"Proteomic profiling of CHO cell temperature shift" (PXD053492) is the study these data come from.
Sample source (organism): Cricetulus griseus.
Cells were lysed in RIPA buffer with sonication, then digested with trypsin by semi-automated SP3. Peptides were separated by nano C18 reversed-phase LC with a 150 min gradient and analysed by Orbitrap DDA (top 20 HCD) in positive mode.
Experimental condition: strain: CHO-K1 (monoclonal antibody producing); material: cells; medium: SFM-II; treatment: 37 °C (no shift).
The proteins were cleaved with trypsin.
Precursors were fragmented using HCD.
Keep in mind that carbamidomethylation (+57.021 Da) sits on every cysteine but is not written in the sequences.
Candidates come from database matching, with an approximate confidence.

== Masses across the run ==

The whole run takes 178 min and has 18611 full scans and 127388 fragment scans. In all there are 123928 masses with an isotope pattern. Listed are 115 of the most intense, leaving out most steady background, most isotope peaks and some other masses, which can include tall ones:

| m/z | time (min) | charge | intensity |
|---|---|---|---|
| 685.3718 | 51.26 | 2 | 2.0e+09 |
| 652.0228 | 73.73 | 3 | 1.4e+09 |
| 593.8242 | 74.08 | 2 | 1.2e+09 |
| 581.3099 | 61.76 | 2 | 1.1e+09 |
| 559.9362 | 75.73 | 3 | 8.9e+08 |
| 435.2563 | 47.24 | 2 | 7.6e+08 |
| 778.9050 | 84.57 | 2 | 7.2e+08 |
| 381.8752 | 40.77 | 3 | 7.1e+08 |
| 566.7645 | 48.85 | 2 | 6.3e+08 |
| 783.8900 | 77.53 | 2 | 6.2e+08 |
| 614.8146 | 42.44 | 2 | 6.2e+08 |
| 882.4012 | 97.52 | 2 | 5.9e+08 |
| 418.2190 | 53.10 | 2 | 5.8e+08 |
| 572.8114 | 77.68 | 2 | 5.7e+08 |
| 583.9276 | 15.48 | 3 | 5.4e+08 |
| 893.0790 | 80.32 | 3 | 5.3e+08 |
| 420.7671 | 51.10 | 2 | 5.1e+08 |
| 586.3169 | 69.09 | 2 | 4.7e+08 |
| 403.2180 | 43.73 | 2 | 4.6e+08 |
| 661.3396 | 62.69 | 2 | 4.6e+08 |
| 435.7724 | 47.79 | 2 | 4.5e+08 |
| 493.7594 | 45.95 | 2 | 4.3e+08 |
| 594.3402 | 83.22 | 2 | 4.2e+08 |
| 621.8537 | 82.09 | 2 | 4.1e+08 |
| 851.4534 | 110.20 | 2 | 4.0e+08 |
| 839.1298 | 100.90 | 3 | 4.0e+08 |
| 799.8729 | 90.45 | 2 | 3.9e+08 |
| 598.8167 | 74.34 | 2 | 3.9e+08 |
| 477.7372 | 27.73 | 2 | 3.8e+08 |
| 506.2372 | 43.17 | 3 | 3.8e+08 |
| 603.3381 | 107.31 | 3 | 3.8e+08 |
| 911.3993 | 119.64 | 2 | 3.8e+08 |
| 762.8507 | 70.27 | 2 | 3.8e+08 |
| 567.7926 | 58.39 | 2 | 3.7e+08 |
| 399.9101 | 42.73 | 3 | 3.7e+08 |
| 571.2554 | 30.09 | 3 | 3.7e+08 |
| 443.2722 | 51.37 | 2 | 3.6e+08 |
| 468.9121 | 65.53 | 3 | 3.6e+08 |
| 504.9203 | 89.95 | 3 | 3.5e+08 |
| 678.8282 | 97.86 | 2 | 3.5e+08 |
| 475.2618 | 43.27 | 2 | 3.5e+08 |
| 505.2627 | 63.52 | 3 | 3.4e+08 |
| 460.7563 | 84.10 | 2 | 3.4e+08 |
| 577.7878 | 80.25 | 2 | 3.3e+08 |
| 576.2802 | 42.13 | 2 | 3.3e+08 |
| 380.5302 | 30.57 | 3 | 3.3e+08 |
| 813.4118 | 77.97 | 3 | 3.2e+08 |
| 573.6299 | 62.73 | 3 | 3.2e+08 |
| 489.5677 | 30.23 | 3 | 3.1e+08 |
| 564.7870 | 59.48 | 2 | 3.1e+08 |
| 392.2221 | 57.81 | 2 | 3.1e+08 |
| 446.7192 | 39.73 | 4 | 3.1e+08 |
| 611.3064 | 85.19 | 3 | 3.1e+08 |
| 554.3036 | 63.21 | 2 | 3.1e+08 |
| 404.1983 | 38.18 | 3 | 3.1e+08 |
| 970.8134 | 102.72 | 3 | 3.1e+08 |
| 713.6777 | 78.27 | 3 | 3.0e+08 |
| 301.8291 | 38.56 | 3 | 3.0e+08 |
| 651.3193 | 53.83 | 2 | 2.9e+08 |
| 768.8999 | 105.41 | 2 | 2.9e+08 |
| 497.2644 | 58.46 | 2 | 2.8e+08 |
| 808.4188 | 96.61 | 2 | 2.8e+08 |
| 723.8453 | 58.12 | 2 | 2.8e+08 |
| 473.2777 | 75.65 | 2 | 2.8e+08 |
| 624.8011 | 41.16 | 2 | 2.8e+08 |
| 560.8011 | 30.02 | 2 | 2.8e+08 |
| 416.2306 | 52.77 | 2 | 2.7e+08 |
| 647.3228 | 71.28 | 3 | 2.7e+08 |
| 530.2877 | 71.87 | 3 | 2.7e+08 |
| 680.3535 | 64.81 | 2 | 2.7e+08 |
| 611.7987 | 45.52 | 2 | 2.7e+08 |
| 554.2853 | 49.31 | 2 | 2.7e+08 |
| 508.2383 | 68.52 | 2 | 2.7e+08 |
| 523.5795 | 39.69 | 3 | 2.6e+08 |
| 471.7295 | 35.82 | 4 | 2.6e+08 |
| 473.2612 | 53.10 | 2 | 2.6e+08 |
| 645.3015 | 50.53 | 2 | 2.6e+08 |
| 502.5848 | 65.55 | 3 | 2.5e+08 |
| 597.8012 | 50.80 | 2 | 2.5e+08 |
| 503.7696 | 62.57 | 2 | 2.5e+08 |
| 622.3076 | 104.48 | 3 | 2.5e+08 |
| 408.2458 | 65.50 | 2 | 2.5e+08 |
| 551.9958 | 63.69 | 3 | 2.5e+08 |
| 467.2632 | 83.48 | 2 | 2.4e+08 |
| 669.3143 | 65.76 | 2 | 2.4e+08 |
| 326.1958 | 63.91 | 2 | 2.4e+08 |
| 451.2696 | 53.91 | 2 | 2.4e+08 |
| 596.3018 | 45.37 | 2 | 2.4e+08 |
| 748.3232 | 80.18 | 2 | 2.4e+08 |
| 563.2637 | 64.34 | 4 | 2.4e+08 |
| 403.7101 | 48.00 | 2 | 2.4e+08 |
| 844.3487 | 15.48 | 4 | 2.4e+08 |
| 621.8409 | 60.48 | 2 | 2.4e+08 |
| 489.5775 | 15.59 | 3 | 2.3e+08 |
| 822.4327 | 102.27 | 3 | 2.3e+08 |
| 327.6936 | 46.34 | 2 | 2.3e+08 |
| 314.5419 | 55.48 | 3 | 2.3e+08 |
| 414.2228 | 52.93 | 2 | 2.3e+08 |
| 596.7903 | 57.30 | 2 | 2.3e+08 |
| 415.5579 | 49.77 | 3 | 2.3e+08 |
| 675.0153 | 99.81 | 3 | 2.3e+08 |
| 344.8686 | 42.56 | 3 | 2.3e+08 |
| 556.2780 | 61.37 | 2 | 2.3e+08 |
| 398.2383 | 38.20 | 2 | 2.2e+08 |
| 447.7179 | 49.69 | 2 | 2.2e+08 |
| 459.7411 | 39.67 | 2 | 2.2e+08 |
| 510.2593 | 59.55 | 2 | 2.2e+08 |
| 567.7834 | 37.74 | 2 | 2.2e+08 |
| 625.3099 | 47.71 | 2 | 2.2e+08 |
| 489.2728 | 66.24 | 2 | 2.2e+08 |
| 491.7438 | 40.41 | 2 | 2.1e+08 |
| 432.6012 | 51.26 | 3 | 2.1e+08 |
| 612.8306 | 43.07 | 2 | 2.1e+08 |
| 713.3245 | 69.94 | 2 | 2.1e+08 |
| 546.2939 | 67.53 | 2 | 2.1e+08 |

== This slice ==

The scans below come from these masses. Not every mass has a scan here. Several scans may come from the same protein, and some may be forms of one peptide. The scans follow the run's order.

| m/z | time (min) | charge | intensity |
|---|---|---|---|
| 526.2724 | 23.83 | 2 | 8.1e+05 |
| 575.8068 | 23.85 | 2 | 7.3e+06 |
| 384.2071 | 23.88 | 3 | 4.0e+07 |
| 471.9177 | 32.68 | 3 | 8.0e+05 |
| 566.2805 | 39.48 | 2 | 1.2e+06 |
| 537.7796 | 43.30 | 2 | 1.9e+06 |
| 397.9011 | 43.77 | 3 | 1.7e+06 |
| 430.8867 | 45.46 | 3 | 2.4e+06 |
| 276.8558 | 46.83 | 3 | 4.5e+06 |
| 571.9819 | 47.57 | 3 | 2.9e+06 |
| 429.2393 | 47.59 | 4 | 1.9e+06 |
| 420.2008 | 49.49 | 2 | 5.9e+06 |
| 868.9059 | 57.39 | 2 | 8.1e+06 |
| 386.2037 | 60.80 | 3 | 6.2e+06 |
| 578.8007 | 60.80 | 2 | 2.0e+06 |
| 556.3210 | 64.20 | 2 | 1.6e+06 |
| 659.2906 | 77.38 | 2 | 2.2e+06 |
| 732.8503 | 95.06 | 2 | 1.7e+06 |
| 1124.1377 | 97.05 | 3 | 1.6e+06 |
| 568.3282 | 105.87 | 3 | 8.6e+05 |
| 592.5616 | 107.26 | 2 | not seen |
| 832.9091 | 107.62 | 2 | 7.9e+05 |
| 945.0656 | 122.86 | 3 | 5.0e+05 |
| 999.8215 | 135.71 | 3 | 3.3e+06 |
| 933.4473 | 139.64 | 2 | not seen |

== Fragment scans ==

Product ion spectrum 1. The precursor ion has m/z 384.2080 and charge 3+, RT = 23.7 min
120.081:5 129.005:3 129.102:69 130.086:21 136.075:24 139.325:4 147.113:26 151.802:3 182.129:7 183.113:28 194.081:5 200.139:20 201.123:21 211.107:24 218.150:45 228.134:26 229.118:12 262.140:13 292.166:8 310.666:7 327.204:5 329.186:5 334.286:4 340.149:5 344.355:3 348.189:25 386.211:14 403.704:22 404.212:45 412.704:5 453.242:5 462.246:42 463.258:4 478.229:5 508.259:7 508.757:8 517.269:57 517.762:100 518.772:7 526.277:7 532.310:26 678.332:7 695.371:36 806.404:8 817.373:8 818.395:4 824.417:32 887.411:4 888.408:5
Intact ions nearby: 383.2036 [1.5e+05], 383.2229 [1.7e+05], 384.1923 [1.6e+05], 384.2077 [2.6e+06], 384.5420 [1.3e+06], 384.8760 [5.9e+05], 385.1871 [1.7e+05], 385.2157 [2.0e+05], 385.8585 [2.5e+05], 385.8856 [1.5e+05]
Annotated peaks: 147.113 (y1 +K) | 218.150 (y2 +A) | 404.212 (y4 +GE) | 532.310 (y5 +K) | 695.371 (y6 +Y) | 348.189 (y6(2+)) | 824.417 (y7 +E) | 412.704 (y7(2+)) | 462.246 (y8(2+) +V) | 526.277 (y9(2+) +Q) | 228.134 (b2 +VQ) | 327.204 (b3 +V) | 129.102 (y1-18) | 130.086 (y1-17) | 201.123 (y2-17) | 329.186 (y3-18) | 806.404 (y7-18) | 403.704 (y7-18(2+)) | 453.242 (y8-18(2+)) | 517.269 (y9-18(2+)) | 517.762 (y9-17(2+)) | 211.107 (b2-17) | 200.139 (a2) | 229.118 (int(VE)) | 292.166 (int(YK)) | 478.229 (int(EYKG)) | 136.075 (imm. Y)
Matches:
* VQVEYKGEAK [0.99]

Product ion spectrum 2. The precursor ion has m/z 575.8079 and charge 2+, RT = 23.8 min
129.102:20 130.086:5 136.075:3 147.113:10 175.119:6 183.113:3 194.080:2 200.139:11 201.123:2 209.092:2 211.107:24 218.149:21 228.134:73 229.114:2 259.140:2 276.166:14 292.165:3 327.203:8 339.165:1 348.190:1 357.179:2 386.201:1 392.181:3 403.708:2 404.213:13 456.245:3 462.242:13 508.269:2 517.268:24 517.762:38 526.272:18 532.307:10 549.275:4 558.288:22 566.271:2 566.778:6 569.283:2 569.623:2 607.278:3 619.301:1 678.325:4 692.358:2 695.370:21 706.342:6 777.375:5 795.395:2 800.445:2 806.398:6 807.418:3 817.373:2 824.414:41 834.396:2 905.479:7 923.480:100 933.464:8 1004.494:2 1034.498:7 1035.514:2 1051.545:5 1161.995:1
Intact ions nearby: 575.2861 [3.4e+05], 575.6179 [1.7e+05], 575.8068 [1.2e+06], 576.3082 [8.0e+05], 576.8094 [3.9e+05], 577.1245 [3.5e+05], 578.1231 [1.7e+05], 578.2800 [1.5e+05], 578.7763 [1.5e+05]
The same neutral mass as scan 1, at another charge and at about the same time. Recurring here: scan 1's y2, y4, y5, y6, y6(2+), y7, y8(2+) and y9(2+).
Annotated peaks: 147.113 (y1 +K) | 218.149 (y2 +A) | 404.213 (y4 +GE) | 532.307 (y5 +K) | 695.370 (y6 +Y) | 348.190 (y6(2+)) | 824.414 (y7 +E) | 923.480 (y8 +V) | 462.242 (y8(2+)) | 1051.545 (y9 +Q) | 526.272 (y9(2+)) | 228.134 (b2 +VQ) | 327.203 (b3 +V) | 456.245 (b4 +E) | 619.301 (b5 +Y) | 933.464 (b8 +KGE) | 1004.494 (b9 +A) | 129.102 (y1-18) | 130.086 (y1-17) | 201.123 (y2-17) | 386.201 (y4-18) | 806.398 (y7-18) | 403.708 (y7-18(2+)) | 905.479 (y8-18) | 517.268 (y9-18(2+)) | 517.762 (y9-17(2+)) | 211.107 (b2-17) | 200.139 (a2) | 292.165 (int(YK)) | 392.181 (int(VEY)) | 136.075 (imm. Y)
Matches:
* VQVEYKGEAK [0.99]

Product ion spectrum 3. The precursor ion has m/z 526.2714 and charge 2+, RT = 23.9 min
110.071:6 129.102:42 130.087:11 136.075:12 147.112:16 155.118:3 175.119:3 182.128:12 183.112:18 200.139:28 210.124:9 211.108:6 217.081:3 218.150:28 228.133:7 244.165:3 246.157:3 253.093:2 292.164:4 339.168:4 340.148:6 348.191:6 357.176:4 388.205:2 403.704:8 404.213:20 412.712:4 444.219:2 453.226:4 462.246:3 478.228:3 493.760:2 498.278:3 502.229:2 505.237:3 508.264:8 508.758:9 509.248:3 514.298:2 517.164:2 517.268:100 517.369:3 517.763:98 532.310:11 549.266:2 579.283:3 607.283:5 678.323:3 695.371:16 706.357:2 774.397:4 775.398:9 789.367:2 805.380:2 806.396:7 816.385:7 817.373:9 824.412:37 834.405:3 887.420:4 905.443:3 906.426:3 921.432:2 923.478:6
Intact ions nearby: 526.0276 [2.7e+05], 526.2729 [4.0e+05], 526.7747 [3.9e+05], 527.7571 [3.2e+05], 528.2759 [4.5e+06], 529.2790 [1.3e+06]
Compared with scan 2, this peptide measures about 99.07 Da lighter. The two peak together, so the shorter may have broken off the longer in the ion source. Recurring here: scan 2's y2, y4, y5, y6, y6(2+), y7, y8 and y8(2+). Shifted by that mass: scan 2's b3 to 228.133 (b2 here), b4 to 357.176 (b3 here), b8 to 834.405 (b7 here).
Annotated peaks: 147.112 (y1 +K) | 218.150 (y2 +A) | 404.213 (y4 +GE) | 532.310 (y5 +K) | 695.371 (y6 +Y) | 348.191 (y6(2+)) | 824.412 (y7 +E) | 412.712 (y7(2+)) | 923.478 (y8 +V) | 462.246 (y8(2+)) | 228.133 (b2 +QV) | 357.176 (b3 +E) | 834.405 (b7) | 905.443 (b8 +A) | 453.226 (b8(2+)) | 129.102 (y1-18) | 130.087 (y1-17) | 514.298 (y5-18) | 806.396 (y7-18) | 403.704 (y7-18(2+)) | 210.124 (b2-18) | 211.108 (b2-17) | 339.168 (b3-18) | 340.148 (b3-17) | 502.229 (b4-18) | 816.385 (b7-18) | 817.373 (b7-17) | 887.420 (b8-18) | 444.219 (b8-18(2+)) | 200.139 (a2) | 517.268 (p-18(2+)) | 517.763 (p-17(2+)) | 292.164 (int(YK)) | 478.228 (int(EYKG)) | 136.075 (imm. Y)
Matches:
* QVEYKGEAK [0.99]

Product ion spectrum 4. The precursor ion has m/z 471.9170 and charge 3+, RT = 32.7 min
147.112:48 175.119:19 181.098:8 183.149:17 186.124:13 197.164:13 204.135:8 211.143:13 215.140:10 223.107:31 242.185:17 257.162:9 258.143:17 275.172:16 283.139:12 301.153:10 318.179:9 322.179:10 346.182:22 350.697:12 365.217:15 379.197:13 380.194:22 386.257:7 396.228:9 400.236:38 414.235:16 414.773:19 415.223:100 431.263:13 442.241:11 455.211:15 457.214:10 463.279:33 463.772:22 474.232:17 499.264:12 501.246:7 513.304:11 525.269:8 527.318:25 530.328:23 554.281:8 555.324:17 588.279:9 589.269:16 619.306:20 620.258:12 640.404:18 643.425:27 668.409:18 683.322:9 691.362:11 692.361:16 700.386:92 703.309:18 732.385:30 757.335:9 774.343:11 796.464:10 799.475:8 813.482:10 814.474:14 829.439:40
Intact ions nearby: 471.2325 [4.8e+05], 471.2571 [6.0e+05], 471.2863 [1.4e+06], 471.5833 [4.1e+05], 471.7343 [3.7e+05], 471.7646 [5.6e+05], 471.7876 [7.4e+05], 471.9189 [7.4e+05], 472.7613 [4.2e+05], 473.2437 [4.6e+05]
Annotated peaks: 175.119 (y1 +R) | 346.182 (y3 +GN) | 589.269 (y5 +DQ) | 703.309 (y6 +N) | 774.343 (y7 +A) | 186.124 (b2 +GK) | 414.235 (b4 +VE) | 527.318 (b5 +I) | 640.404 (b6 +I) | 457.214 (y4-17) | 396.228 (b4-18)
Matches:
* GKVEIIANDQGNR [0.99]

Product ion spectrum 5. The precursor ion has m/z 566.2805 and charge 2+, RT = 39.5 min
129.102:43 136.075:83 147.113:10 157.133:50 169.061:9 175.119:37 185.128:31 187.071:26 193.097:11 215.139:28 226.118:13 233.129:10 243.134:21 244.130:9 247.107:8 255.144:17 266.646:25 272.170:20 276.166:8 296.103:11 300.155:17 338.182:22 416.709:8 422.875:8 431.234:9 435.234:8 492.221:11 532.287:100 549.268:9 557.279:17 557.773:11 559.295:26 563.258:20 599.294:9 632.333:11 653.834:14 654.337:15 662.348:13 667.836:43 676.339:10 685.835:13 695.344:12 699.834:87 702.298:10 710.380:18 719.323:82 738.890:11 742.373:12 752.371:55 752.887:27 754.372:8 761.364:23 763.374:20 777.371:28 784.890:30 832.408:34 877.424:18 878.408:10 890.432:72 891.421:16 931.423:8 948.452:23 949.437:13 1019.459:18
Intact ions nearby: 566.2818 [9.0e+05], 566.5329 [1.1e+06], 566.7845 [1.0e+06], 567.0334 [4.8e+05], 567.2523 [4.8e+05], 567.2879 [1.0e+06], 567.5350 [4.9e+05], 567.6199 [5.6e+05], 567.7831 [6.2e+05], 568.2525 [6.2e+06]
Annotated peaks: 175.119 (y1 +R) | 431.234 (y3 +QQ) | 559.295 (y4 +Q) | 719.323 (y5 +C) | 832.408 (y6 +L) | 416.709 (y6(2+)) | 187.071 (b2 +EG) | 300.155 (b3 +L) | 702.298 (y5-17) | 169.061 (b2-18) | 557.279 (p-18(2+)) | 557.773 (p-17(2+))
Matches:
* EGLLCQQQR [0.99]

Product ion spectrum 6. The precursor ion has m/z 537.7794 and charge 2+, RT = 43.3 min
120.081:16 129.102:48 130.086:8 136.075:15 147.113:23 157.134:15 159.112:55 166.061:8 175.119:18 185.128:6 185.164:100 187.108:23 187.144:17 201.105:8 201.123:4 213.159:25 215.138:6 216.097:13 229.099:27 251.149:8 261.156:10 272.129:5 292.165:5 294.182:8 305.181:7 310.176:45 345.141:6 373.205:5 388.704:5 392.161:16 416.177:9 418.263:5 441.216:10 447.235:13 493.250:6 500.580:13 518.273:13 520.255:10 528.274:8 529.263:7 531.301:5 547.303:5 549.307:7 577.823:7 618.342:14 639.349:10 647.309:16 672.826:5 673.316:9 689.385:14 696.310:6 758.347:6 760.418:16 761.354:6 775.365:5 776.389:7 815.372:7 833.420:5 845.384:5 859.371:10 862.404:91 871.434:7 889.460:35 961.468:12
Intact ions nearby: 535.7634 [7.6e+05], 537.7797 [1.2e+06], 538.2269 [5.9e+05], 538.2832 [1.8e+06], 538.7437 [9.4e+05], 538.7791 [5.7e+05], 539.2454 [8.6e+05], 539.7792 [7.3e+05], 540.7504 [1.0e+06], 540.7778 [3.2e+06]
Annotated peaks: 147.113 (y1 +K) | 261.156 (y2 +N) | 447.235 (y3 +W) | 518.273 (y4 +A) | 647.309 (y5 +E) | 775.365 (y6 +Q) | 862.404 (y7 +S) | 961.468 (y8 +V) | 213.159 (b2 +LV) | 129.102 (y1-18) | 130.086 (y1-17) | 758.347 (y6-17) | 845.384 (y7-17) | 185.164 (a2) | 529.263 (p-17(2+)) | 345.141 (int(SQE)) | 416.177 (int(SQEA))
Matches:
* LVSQEAWNK [0.99]
Apparently also in the isolation window: SVEAAAELSAK, 2+, precursor 538.29. Ions: 187.108 (b2) | 305.181 (y3) | 418.263 (y4) | 618.342 (y6) | 689.385 (y7) | 760.418 (y8) | 889.460 (y9)

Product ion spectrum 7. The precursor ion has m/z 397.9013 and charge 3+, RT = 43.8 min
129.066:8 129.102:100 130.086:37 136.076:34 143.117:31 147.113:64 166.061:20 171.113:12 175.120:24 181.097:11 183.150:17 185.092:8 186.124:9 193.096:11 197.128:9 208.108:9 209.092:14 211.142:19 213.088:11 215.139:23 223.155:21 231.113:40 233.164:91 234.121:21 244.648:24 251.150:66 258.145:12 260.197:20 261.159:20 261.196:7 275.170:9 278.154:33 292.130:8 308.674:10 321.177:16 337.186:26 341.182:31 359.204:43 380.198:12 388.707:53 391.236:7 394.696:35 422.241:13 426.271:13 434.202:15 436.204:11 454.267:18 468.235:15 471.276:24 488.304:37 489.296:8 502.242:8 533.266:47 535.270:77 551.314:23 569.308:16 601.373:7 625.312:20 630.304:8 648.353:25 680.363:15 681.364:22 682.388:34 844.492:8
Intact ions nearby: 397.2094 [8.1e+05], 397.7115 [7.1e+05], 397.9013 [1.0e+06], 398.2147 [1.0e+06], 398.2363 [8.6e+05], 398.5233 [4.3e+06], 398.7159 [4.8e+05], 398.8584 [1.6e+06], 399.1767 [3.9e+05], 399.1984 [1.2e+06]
Annotated peaks: 147.113 (y1 +K) | 278.154 (y2 +M) | 391.236 (y3 +I) | 244.648 (y4(2+) +P) | 601.373 (y5 +I) | 844.492 (y7 +DK) | 471.276 (y8(2+) +P) | 251.150 (b2 +LH) | 129.102 (y1-18) | 130.086 (y1-17) | 223.155 (a2)
Matches:
* LHPDKIPIMK [0.99]

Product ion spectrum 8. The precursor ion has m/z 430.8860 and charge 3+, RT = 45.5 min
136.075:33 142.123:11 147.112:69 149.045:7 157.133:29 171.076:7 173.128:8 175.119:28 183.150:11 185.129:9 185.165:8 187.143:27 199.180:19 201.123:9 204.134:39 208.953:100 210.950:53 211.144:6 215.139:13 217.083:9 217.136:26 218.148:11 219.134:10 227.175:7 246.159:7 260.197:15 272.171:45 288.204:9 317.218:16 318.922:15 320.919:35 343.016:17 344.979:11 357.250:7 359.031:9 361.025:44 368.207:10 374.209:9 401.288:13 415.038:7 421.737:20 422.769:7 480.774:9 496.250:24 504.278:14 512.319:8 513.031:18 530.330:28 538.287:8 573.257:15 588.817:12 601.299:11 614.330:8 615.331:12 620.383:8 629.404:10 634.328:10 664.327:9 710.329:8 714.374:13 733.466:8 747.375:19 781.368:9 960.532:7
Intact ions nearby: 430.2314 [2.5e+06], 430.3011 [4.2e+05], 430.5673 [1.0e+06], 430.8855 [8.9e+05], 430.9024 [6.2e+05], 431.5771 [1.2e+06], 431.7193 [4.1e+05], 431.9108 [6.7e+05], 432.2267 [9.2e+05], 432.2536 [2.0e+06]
Annotated peaks: 175.119 (y1 +R) | 573.257 (y5) | 710.329 (y6 +H) | 781.368 (y7 +A) | 496.250 (y9(2+) +PL) | 185.129 (b2 +AL) | 601.299 (y11-18(2+)) | 157.133 (a2)
Matches:
* ALDPLAHPDGER [0.90]

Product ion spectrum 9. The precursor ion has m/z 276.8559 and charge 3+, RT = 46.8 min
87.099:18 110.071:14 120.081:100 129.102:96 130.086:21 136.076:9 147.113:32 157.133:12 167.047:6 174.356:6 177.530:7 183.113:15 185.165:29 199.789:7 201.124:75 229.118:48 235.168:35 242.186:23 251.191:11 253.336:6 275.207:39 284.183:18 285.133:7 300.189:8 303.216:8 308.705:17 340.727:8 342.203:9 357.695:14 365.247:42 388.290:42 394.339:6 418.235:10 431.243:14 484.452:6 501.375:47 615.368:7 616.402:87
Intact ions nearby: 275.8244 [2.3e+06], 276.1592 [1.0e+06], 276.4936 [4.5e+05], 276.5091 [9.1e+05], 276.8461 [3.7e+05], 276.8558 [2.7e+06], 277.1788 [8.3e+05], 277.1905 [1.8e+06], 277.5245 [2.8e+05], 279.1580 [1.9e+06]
Annotated peaks: 147.113 (y1 +K) | 275.207 (y2 +K) | 388.290 (y3 +L) | 501.375 (y4 +I) | 251.191 (y4(2+)) | 616.402 (y5 +D) | 308.705 (y5(2+)) | 365.247 (y6(2+) +L) | 129.102 (y1-18) | 130.086 (y1-17) | 185.165 (a2) | 300.189 (a3) | 342.203 (int(LDI))
Matches:
* VLDILKK [0.99]

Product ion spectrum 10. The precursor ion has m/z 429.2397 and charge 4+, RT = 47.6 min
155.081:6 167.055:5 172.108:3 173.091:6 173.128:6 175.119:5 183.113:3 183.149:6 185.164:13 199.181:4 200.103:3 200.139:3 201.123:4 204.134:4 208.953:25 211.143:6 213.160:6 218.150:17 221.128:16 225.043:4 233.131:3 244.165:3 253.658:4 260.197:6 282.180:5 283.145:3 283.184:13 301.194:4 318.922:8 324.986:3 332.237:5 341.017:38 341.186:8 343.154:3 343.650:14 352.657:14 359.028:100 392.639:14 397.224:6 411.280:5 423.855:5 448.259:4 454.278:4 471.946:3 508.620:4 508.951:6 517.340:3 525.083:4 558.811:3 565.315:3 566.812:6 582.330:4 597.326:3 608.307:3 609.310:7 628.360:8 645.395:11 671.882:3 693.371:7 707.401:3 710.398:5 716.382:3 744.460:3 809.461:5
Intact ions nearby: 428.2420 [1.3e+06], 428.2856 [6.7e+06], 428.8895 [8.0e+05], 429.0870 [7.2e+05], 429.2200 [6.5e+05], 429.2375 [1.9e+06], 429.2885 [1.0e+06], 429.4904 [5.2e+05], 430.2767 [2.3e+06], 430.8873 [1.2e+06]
Annotated peaks: 204.134 (y2 +GK) | 454.278 (y4 +LH) | 710.398 (y6 +QQ) | 809.461 (y7 +V) | 671.882 (y12(2+)) | 448.259 (y12(3+)) | 707.401 (y13(2+) +A) | 471.946 (y13(3+)) | 173.091 (b2 +AT) | 582.330 (b6) | 566.812 (b11(2+)) | 565.315 (y5-17) | 693.371 (y6-17) | 155.081 (b2-18) | 283.145 (b3-18)
Matches:
* ATQAPLHSVVQQLHGK [0.90]

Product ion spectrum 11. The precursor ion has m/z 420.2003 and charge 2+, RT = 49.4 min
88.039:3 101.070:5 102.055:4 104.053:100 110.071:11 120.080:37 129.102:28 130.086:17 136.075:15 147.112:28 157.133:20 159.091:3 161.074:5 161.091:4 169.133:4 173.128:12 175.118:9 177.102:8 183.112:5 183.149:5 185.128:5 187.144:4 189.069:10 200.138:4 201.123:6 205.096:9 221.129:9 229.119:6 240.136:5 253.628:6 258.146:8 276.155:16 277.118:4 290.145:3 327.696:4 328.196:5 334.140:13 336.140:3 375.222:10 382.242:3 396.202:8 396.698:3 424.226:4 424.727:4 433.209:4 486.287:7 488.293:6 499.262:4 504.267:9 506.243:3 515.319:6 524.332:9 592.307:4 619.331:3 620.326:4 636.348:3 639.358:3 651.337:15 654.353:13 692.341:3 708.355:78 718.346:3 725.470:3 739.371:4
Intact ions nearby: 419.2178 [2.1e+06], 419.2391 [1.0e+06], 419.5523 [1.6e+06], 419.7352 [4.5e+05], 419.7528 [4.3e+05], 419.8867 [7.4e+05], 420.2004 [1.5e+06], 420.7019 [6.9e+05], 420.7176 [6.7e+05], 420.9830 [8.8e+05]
Annotated peaks: 147.112 (y1 +K) | 276.155 (y2 +E) | 375.222 (y3 +V) | 504.267 (y4 +E) | 651.337 (y5 +F) | 708.355 (y6 +G) | 189.069 (b2 +MG) | 336.140 (b3 +F) | 129.102 (y1-18) | 130.086 (y1-17) | 258.146 (y2-18) | 161.074 (a2) | 177.102 (int(GF-28)) | 201.123 (int(EV-28)) | 205.096 (int(GF)) | 229.119 (int(EV)) | 277.118 (int(FE)) | 334.140 (int(GFE)) | 433.209 (int(GFEV)) | 102.055 (imm. E) | 104.053 (imm. M) | 120.080 (imm. F)
Matches:
* MGFEVEK [0.99]

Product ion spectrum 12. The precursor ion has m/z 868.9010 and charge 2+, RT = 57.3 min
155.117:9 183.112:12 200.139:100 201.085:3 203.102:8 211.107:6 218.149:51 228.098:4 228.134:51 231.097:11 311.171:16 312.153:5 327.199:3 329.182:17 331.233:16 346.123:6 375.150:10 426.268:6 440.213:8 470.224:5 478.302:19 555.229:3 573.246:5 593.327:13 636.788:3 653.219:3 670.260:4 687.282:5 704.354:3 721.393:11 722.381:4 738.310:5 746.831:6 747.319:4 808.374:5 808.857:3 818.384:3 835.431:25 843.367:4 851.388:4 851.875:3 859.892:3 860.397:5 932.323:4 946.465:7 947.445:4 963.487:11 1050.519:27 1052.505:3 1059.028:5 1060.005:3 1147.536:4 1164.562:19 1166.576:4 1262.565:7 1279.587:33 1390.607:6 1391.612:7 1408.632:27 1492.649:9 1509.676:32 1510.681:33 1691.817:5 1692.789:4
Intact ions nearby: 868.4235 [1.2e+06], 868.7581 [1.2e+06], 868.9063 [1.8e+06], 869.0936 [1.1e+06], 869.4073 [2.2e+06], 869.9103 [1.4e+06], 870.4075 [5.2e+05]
Annotated peaks: 218.149 (y2 +AK) | 331.233 (y3 +I) | 478.302 (y4 +F) | 593.327 (y5 +D) | 721.393 (y6 +Q) | 835.431 (y7 +N) | 963.487 (y8 +Q) | 1050.519 (y9 +S) | 1164.562 (y10 +N) | 1279.587 (y11 +D) | 1408.632 (y12 +E) | 1509.676 (y13 +T) | 228.134 (b2 +NL) | 329.182 (b3 +T) | 573.246 (b5 +ED) | 704.354 (y6-17) | 946.465 (y8-17) | 1147.536 (y10-17) | 1262.565 (y11-17) | 1391.612 (y12-17) | 1492.649 (y13-17) | 746.831 (y13-17(2+)) | 211.107 (b2-17) | 311.171 (b3-18) | 312.153 (b3-17) | 440.213 (b4-18) | 670.260 (b6-17) | 200.139 (a2) | 860.397 (p-17(2+)) | 203.102 (int(TE-28)) | 231.097 (int(TE)) | 346.123 (int(TED)) | 1510.681 (y13 isotope)
Matches:
* NLTEDNSQNQDFIAK [0.99]

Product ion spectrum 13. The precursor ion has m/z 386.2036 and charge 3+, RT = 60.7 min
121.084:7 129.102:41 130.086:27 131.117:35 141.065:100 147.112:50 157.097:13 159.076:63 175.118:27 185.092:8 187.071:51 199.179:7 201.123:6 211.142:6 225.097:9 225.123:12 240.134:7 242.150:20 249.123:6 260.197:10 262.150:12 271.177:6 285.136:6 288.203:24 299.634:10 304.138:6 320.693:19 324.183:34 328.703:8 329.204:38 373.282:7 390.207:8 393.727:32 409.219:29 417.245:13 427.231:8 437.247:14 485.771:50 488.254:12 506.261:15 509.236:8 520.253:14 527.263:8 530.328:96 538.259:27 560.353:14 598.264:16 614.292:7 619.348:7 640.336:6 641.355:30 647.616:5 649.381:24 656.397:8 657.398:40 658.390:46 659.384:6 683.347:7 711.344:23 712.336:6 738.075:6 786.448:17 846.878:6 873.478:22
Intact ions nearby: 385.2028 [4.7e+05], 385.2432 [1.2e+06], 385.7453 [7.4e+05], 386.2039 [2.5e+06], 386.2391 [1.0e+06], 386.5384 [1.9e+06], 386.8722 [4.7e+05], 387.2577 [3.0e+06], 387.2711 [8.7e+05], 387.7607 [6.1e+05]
Annotated peaks: 147.112 (y1 +K) | 260.197 (y2 +L) | 373.282 (y3 +L) | 649.381 (y5 +FE) | 786.448 (y6 +H) | 393.727 (y6(2+)) | 873.478 (y7 +S) | 437.247 (y7(2+)) | 485.771 (y8(2+) +P) | 324.183 (y8(3+)) | 187.071 (b2 +AD) | 129.102 (y1-18) | 130.086 (y1-17) | 159.076 (a2) | 527.263 (int(HFEL)) | 598.264 (int(PSHFE)) | 711.344 (int(PSHFEL))
Matches:
* ADPSHFELLK [0.99]

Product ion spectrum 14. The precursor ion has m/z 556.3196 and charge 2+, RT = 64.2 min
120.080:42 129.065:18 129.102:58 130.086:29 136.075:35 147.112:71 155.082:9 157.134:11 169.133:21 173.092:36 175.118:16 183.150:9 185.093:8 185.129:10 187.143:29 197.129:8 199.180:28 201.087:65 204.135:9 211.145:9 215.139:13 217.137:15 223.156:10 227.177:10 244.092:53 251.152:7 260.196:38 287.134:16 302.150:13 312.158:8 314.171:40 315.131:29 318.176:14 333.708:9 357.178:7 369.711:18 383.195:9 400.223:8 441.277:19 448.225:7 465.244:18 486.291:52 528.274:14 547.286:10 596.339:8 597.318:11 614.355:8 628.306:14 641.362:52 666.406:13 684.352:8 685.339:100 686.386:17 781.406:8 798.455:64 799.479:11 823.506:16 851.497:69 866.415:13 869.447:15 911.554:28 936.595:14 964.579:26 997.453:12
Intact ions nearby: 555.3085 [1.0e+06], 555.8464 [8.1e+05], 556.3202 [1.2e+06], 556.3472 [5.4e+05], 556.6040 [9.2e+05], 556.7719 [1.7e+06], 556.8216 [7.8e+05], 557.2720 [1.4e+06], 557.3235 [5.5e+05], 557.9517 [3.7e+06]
Annotated peaks: 147.112 (y1 +K) | 260.196 (y2 +L) | 486.291 (y4 +PE) | 614.355 (y5 +Q) | 911.554 (y8 +LIA) | 201.087 (b2 +AE) | 314.171 (b3 +L) | 129.102 (y1-18) | 130.086 (y1-17) | 596.339 (y5-18) | 597.318 (y5-17) | 173.092 (a2)
Matches:
* AELIAQPELK [0.99]

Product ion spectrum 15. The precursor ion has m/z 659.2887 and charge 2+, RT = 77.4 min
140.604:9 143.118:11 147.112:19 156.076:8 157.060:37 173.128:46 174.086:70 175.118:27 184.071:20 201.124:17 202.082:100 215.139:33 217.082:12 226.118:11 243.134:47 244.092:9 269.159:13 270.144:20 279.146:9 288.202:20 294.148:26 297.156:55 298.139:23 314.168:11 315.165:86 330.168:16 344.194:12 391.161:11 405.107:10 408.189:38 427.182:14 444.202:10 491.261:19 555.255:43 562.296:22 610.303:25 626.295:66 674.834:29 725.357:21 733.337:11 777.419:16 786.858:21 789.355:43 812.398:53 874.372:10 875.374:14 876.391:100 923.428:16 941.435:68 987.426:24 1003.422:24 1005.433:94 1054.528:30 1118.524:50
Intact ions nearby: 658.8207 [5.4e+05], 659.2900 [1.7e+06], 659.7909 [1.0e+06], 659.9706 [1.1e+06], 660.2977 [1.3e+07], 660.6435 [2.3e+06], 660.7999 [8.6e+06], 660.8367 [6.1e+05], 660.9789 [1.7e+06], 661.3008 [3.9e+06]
Annotated peaks: 147.112 (y1 +K) | 294.148 (y2 +M[Oxidation]) | 408.189 (y3 +N) | 555.255 (y4 +F) | 626.295 (y5 +A) | 202.082 (b2 +NS) | 315.165 (b3 +L) | 444.202 (b4 +E) | 344.194 (y3-64) | 391.161 (y3-17) | 491.261 (y4-64) | 562.296 (y5-64) | 184.071 (b2-18) | 297.156 (b3-18) | 298.139 (b3-17) | 427.182 (b4-17) | 174.086 (a2)
Matches:
* NSLESCAFNM[Oxidation]K selected as M+1 [0.90]

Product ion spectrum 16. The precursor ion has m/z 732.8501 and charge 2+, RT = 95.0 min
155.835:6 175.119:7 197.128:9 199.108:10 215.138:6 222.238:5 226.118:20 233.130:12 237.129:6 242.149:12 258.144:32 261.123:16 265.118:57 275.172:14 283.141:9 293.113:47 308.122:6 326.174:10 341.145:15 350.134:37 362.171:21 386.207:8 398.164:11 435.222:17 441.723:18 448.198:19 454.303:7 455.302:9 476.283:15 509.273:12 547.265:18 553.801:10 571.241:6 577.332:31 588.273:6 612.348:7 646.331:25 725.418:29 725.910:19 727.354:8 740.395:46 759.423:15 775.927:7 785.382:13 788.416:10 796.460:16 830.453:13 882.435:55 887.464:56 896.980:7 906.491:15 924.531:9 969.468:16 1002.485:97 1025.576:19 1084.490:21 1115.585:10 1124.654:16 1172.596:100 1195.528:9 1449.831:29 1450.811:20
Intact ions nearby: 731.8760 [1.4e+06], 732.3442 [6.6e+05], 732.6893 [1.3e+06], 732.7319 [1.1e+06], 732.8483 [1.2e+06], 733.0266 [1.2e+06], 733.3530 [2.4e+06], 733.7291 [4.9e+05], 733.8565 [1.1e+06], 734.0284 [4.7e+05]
Annotated peaks: 175.119 (y1 +R) | 476.283 (y4 +SIT) | 577.332 (y5 +T) | 740.395 (y6 +Y) | 887.464 (y7 +F) | 1002.485 (y8 +D) | 1172.596 (y10 +GI) | 293.113 (b2 +YE) | 350.134 (b3 +G) | 265.118 (a2) | 197.128 (int(IT-18)) | 215.138 (int(IT))
Matches:
* YEGIDFYTSITR [0.99]

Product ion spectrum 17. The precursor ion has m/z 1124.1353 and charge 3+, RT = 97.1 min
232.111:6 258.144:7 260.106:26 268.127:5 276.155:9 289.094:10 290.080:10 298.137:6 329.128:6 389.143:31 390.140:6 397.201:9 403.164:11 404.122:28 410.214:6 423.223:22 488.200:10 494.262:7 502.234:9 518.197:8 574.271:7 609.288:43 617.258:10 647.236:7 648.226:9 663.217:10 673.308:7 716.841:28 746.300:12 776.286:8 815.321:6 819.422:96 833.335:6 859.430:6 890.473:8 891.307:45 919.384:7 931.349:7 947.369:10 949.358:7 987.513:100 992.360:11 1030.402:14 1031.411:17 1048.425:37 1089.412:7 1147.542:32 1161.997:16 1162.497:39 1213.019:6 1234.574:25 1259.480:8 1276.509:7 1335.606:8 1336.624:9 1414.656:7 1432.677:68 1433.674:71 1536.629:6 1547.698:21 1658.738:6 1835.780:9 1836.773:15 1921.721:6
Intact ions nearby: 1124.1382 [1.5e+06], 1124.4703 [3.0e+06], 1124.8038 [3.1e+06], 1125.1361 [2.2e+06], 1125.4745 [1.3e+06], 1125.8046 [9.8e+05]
Annotated peaks: 276.155 (y2 +EK) | 423.223 (y3 +F) | 609.288 (y5 +GE) | 819.422 (y7 +PI) | 410.214 (y7(2+)) | 890.473 (y8 +A) | 987.513 (y9 +P) | 494.262 (y9(2+)) | 1147.542 (y10 +C) | 574.271 (y10(2+)) | 1234.574 (y11 +S) | 1335.606 (y12 +T) | 1432.677 (y13 +P) | 716.841 (y13(2+)) | 1547.698 (y14 +D) | 1835.780 (y16 +CQ) | 1161.997 (y20(2+)) | 260.106 (b2 +VC) | 389.143 (b3 +E) | 502.234 (b4 +L) | 617.258 (b5 +D) | 746.300 (b6 +E) | 833.335 (b7 +S) | 947.369 (b8 +N) | 1048.425 (b9 +T) | 1276.509 (b11 +PM) | 258.144 (y2-18) | 268.127 (y4-17(2+)) | 1414.656 (y13-18) | 1658.738 (y15-17) | 815.321 (b7-18) | 1030.402 (b9-18) | 1031.411 (b9-17) | 1259.480 (b11-17) | 1921.721 (b16-17) | 232.111 (a2) | 919.384 (a8) | 289.094 (int(CQ)) | 290.080 (int(CE)) | 329.128 (int(CPA)) | 403.164 (int(CEL)) | 404.122 (int(CQD)) | 488.200 (int(PMCV)) | 648.226 (int(PMCVC)) | 776.286 (int(PMCVCQ)) | 1162.497 (y20(2+) isotope) | 1433.674 (y13 isotope) | 1836.773 (y16 isotope)
Matches:
* VCELDESNTPMCVCQDPTSCPAPIGEFEK [0.99]

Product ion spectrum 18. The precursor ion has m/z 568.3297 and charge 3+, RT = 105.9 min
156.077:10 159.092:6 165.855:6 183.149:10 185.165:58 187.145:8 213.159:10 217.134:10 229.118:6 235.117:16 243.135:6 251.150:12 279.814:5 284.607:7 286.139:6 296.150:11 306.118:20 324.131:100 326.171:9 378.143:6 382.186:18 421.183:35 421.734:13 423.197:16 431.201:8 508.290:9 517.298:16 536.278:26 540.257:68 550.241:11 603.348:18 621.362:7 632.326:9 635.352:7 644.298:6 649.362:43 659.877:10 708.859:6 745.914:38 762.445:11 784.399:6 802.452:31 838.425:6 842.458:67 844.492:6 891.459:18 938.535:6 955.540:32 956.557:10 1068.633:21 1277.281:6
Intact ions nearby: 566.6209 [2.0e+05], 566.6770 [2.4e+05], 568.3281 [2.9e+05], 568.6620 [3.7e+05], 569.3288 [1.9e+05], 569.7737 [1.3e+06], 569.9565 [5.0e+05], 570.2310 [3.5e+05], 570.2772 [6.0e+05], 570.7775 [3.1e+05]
Annotated peaks: 517.298 (y4) | 632.326 (y5 +D) | 842.458 (y7 +PL) | 421.734 (y7(2+)) | 955.540 (y8 +L) | 1068.633 (y9 +L) | 603.348 (y10(2+) +H) | 659.877 (y11(2+) +L) | 745.914 (y13(2+) +GD) | 802.452 (y14(2+) +L) | 213.159 (b2 +VL) | 635.352 (b6) | 938.535 (y8-17) | 185.165 (a2) | 286.139 (int(LGD)) | 326.171 (int(PLD)) | 423.197 (int(GDLH))
Matches:
* VLGDLHLLPLDLQEK [0.99]

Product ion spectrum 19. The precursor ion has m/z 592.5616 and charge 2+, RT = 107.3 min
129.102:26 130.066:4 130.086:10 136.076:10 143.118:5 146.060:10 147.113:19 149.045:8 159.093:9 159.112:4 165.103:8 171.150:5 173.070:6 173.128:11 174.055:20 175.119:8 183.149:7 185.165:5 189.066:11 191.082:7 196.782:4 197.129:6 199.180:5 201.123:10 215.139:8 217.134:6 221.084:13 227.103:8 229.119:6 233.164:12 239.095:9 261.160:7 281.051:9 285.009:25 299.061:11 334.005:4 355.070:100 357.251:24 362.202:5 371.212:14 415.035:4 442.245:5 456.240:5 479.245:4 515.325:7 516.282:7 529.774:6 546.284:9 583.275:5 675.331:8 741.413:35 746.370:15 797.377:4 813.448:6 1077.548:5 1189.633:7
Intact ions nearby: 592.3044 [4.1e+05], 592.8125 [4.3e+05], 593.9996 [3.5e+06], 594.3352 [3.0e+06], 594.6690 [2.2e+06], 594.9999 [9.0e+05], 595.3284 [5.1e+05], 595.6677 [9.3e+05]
Annotated peaks: -
Matches: none found

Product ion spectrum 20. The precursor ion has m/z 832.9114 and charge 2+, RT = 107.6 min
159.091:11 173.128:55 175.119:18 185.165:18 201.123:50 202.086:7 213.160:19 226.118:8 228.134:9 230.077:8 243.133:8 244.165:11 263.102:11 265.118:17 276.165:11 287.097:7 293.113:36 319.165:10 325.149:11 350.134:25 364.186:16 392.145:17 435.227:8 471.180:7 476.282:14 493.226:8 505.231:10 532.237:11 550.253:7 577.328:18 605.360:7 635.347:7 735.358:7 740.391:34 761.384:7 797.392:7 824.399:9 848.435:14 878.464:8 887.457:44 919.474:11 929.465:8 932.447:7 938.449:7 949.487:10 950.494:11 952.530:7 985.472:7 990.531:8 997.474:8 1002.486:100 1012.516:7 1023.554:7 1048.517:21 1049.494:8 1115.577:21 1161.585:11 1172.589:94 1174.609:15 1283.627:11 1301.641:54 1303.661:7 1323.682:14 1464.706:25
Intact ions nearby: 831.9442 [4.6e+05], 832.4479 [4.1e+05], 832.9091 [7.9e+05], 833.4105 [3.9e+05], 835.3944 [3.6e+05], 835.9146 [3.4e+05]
Against scan 16, the neutral mass is about 200.12 Da heavier. The peaks in common include that scan's y1, y4, y5, y6, y7, y8 and y10. Moved by the same mass: that scan's b2 to 493.226 (b4 here), b3 to 550.253 (b5 here).
Annotated peaks: 175.119 (y1 +R) | 276.165 (y2 +T) | 476.282 (y4 +SI) | 577.328 (y5 +T) | 740.391 (y6 +Y) | 887.457 (y7 +F) | 1002.486 (y8 +D) | 1115.577 (y9 +I) | 1172.589 (y10 +G) | 1301.641 (y11 +E) | 1464.706 (y12 +Y) | 201.123 (b2 +SL) | 364.186 (b3 +Y) | 493.226 (b4 +E) | 550.253 (b5 +G) | 435.227 (y7-18(2+)) | 985.472 (y8-17) | 1283.627 (y11-18) | 532.237 (b5-18) | 173.128 (a2) | 824.399 (p-17(2+)) | 263.102 (int(DF)) | 265.118 (int(YT)) | 293.113 (int(YE)) | 350.134 (int(YEG))
Matches:
* SLYEGIDFYTSITR [0.99]

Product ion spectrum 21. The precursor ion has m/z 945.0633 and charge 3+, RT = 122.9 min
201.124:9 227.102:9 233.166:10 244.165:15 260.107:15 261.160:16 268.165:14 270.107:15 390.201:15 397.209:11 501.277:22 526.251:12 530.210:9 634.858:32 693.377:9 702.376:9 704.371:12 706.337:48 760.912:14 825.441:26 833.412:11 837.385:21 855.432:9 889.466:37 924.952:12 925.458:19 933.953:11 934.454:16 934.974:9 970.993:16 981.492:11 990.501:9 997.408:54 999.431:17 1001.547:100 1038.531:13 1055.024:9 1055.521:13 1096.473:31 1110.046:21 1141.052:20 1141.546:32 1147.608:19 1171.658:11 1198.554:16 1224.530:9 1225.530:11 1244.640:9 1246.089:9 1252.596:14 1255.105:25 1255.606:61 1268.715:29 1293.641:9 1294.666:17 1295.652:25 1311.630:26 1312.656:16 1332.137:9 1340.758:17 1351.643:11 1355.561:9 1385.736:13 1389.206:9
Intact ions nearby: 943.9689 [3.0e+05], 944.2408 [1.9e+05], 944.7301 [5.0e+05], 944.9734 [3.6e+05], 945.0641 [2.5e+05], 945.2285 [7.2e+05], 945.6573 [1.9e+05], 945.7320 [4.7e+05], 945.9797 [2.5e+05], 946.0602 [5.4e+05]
Annotated peaks: 706.337 (y6) | 837.385 (y7 +M) | 997.408 (y8 +C) | 1096.473 (y9 +V) | 1224.530 (y10 +Q) | 1355.561 (y11 +M) | 526.251 (b5) | 999.431 (b10-18) | 1225.530 (y10 isotope)
Matches:
* ADEPIADYAAMDDVMQVCMPEEGFK selected as M+1 [0.90]

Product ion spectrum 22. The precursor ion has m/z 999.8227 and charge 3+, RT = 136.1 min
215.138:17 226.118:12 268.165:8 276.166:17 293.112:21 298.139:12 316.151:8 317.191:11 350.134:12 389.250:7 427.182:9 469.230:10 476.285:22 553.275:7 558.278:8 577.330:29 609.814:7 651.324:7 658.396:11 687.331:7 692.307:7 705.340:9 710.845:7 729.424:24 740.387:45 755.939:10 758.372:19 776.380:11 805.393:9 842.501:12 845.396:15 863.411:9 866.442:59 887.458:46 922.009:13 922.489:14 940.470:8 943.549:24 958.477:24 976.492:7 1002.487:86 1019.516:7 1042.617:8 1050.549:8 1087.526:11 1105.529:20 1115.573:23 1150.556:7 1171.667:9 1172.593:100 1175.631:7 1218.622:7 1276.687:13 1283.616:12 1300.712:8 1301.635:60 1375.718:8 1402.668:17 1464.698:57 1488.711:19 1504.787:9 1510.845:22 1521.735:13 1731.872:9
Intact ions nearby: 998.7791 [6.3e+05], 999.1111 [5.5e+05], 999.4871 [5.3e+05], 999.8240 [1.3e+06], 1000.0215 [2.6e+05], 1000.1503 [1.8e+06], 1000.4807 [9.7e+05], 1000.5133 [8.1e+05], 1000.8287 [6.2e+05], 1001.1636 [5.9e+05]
Compared with scan 20, this peptide measures about 1332.64 Da heavier. Recurring here: scan 20's y5, y6, y7, y8, y9, y10, y11 and y12.
Annotated peaks: 276.166 (y2 +TR) | 389.250 (y3 +I) | 476.285 (y4 +S) | 577.330 (y5 +T) | 740.387 (y6 +Y) | 887.458 (y7 +F) | 1002.487 (y8 +D) | 1115.573 (y9 +I) | 1172.593 (y10 +G) | 1301.635 (y11 +E) | 651.324 (y11(2+)) | 1464.698 (y12 +Y) | 215.138 (b2 +TL) | 705.340 (b7) | 776.380 (b8 +A) | 863.411 (b9 +S) | 976.492 (b10 +I) | 1105.529 (b11 +E) | 1218.622 (b12 +I) | 1283.616 (y11-18) | 687.331 (b7-18) | 758.372 (b8-18) | 845.396 (b9-18) | 958.477 (b10-18) | 1087.526 (b11-18) | 1402.668 (b14-18) | 293.112 (int(YE)) | 298.139 (int(IDS-18)) | 316.151 (int(IDS)) | 350.134 (int(YEG))
Matches:
* TLSSSTQASIEIDSLYEGIDFYTSITR [0.99]

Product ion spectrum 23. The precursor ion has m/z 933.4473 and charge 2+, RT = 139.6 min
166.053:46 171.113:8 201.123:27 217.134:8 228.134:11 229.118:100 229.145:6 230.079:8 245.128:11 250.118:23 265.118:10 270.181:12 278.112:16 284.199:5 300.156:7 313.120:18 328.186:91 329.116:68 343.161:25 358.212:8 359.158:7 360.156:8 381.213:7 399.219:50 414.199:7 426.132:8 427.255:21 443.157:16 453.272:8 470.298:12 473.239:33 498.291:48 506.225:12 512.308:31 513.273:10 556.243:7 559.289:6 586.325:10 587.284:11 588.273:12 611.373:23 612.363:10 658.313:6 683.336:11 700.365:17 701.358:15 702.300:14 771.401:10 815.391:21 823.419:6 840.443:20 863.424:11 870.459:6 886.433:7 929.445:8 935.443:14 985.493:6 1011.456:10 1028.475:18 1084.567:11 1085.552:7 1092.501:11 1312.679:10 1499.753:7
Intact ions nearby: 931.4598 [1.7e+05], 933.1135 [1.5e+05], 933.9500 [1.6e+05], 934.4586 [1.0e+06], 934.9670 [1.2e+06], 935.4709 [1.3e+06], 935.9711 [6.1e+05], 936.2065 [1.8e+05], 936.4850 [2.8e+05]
Annotated peaks: -
Matches: unidentified

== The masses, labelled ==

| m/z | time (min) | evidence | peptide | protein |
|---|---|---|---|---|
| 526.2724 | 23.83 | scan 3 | QVEYKGEAK | HSPA8 |
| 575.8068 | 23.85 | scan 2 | VQVEYKGEAK | HSPA8 |
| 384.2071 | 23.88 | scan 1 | VQVEYKGEAK | HSPA8 |
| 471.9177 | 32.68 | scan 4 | GKVEIIANDQGNR | HSPA8 |
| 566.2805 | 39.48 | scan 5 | EGLLCQQQR | Usp48 |
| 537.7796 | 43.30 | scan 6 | LVSQEAWNK | Usp48 |
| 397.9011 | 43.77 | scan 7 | LHPDKIPIMK | Usp48 |
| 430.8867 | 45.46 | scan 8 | ALDPLAHPDGER | Fam185a |
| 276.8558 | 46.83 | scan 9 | VLDILKK | Atxn10 |
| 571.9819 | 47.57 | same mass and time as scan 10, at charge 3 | ATQAPLHSVVQQLHGK | Ribosomal protein S6 kinase (A0A061IHF8) |
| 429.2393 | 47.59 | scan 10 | ATQAPLHSVVQQLHGK | Ribosomal protein S6 kinase (A0A061IHF8) |
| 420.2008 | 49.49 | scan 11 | MGFEVEK | Atxn10 |
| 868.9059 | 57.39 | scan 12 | NLTEDNSQNQDFIAK | Atxn10 |
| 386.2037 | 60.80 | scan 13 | ADPSHFELLK | Ribosomal protein S6 kinase (A0A061IHF8) |
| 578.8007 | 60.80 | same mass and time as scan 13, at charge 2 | ADPSHFELLK | Ribosomal protein S6 kinase (A0A061IHF8) |
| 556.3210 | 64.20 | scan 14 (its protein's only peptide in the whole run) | AELIAQPELK | Dsp (rests on one peptide) |
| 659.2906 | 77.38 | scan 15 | NSLESCAFNM[Oxidation]K selected as M+1 | a variant or close relative of HSPA8 |
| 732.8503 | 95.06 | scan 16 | YEGIDFYTSITR | HSPA8 |
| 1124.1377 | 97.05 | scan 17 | VCELDESNTPMCVCQDPTSCPAPIGEFEK | Sparc |
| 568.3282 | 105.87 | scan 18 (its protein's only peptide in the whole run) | VLGDLHLLPLDLQEK | Dhdds (rests on one peptide) |
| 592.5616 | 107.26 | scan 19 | unassigned | - |
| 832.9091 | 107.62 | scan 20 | SLYEGIDFYTSITR | HSPA8 |
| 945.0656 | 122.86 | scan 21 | ADEPIADYAAMDDVMQVCMPEEGFK selected as M+1 | Usp48 |
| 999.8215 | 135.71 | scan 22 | TLSSSTQASIEIDSLYEGIDFYTSITR | HSPA8 |
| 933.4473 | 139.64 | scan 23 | unassigned | - |

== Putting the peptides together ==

- Scans 1, 2, 3, 4, 15, 16, 20 and 22: 7 peptides of Heat shock cognate 71 kDa protein (HSPA8, P19378) or of its close relatives.
- Scans 5, 6, 7 and 21: 4 peptides of Ubiquitin carboxyl-terminal hydrolase 48 (Usp48, A0A8C2MRB8). These scans cover residues 547-556, 695-703, 893-901 and 1051-1075 of its 1082 residues.
- Scans 9, 11 and 12: 3 peptides of Ataxin-10 (Atxn10, A0A9J7F631). These scans cover residues 50-56, 472-486 and 501-507 of its 523 residues.
- Scans 10 and 13: 2 peptides of Ribosomal protein S6 kinase (H671_2g6166, A0A061IHF8). These scans cover residues 65-74 and 403-418 of its 754 residues.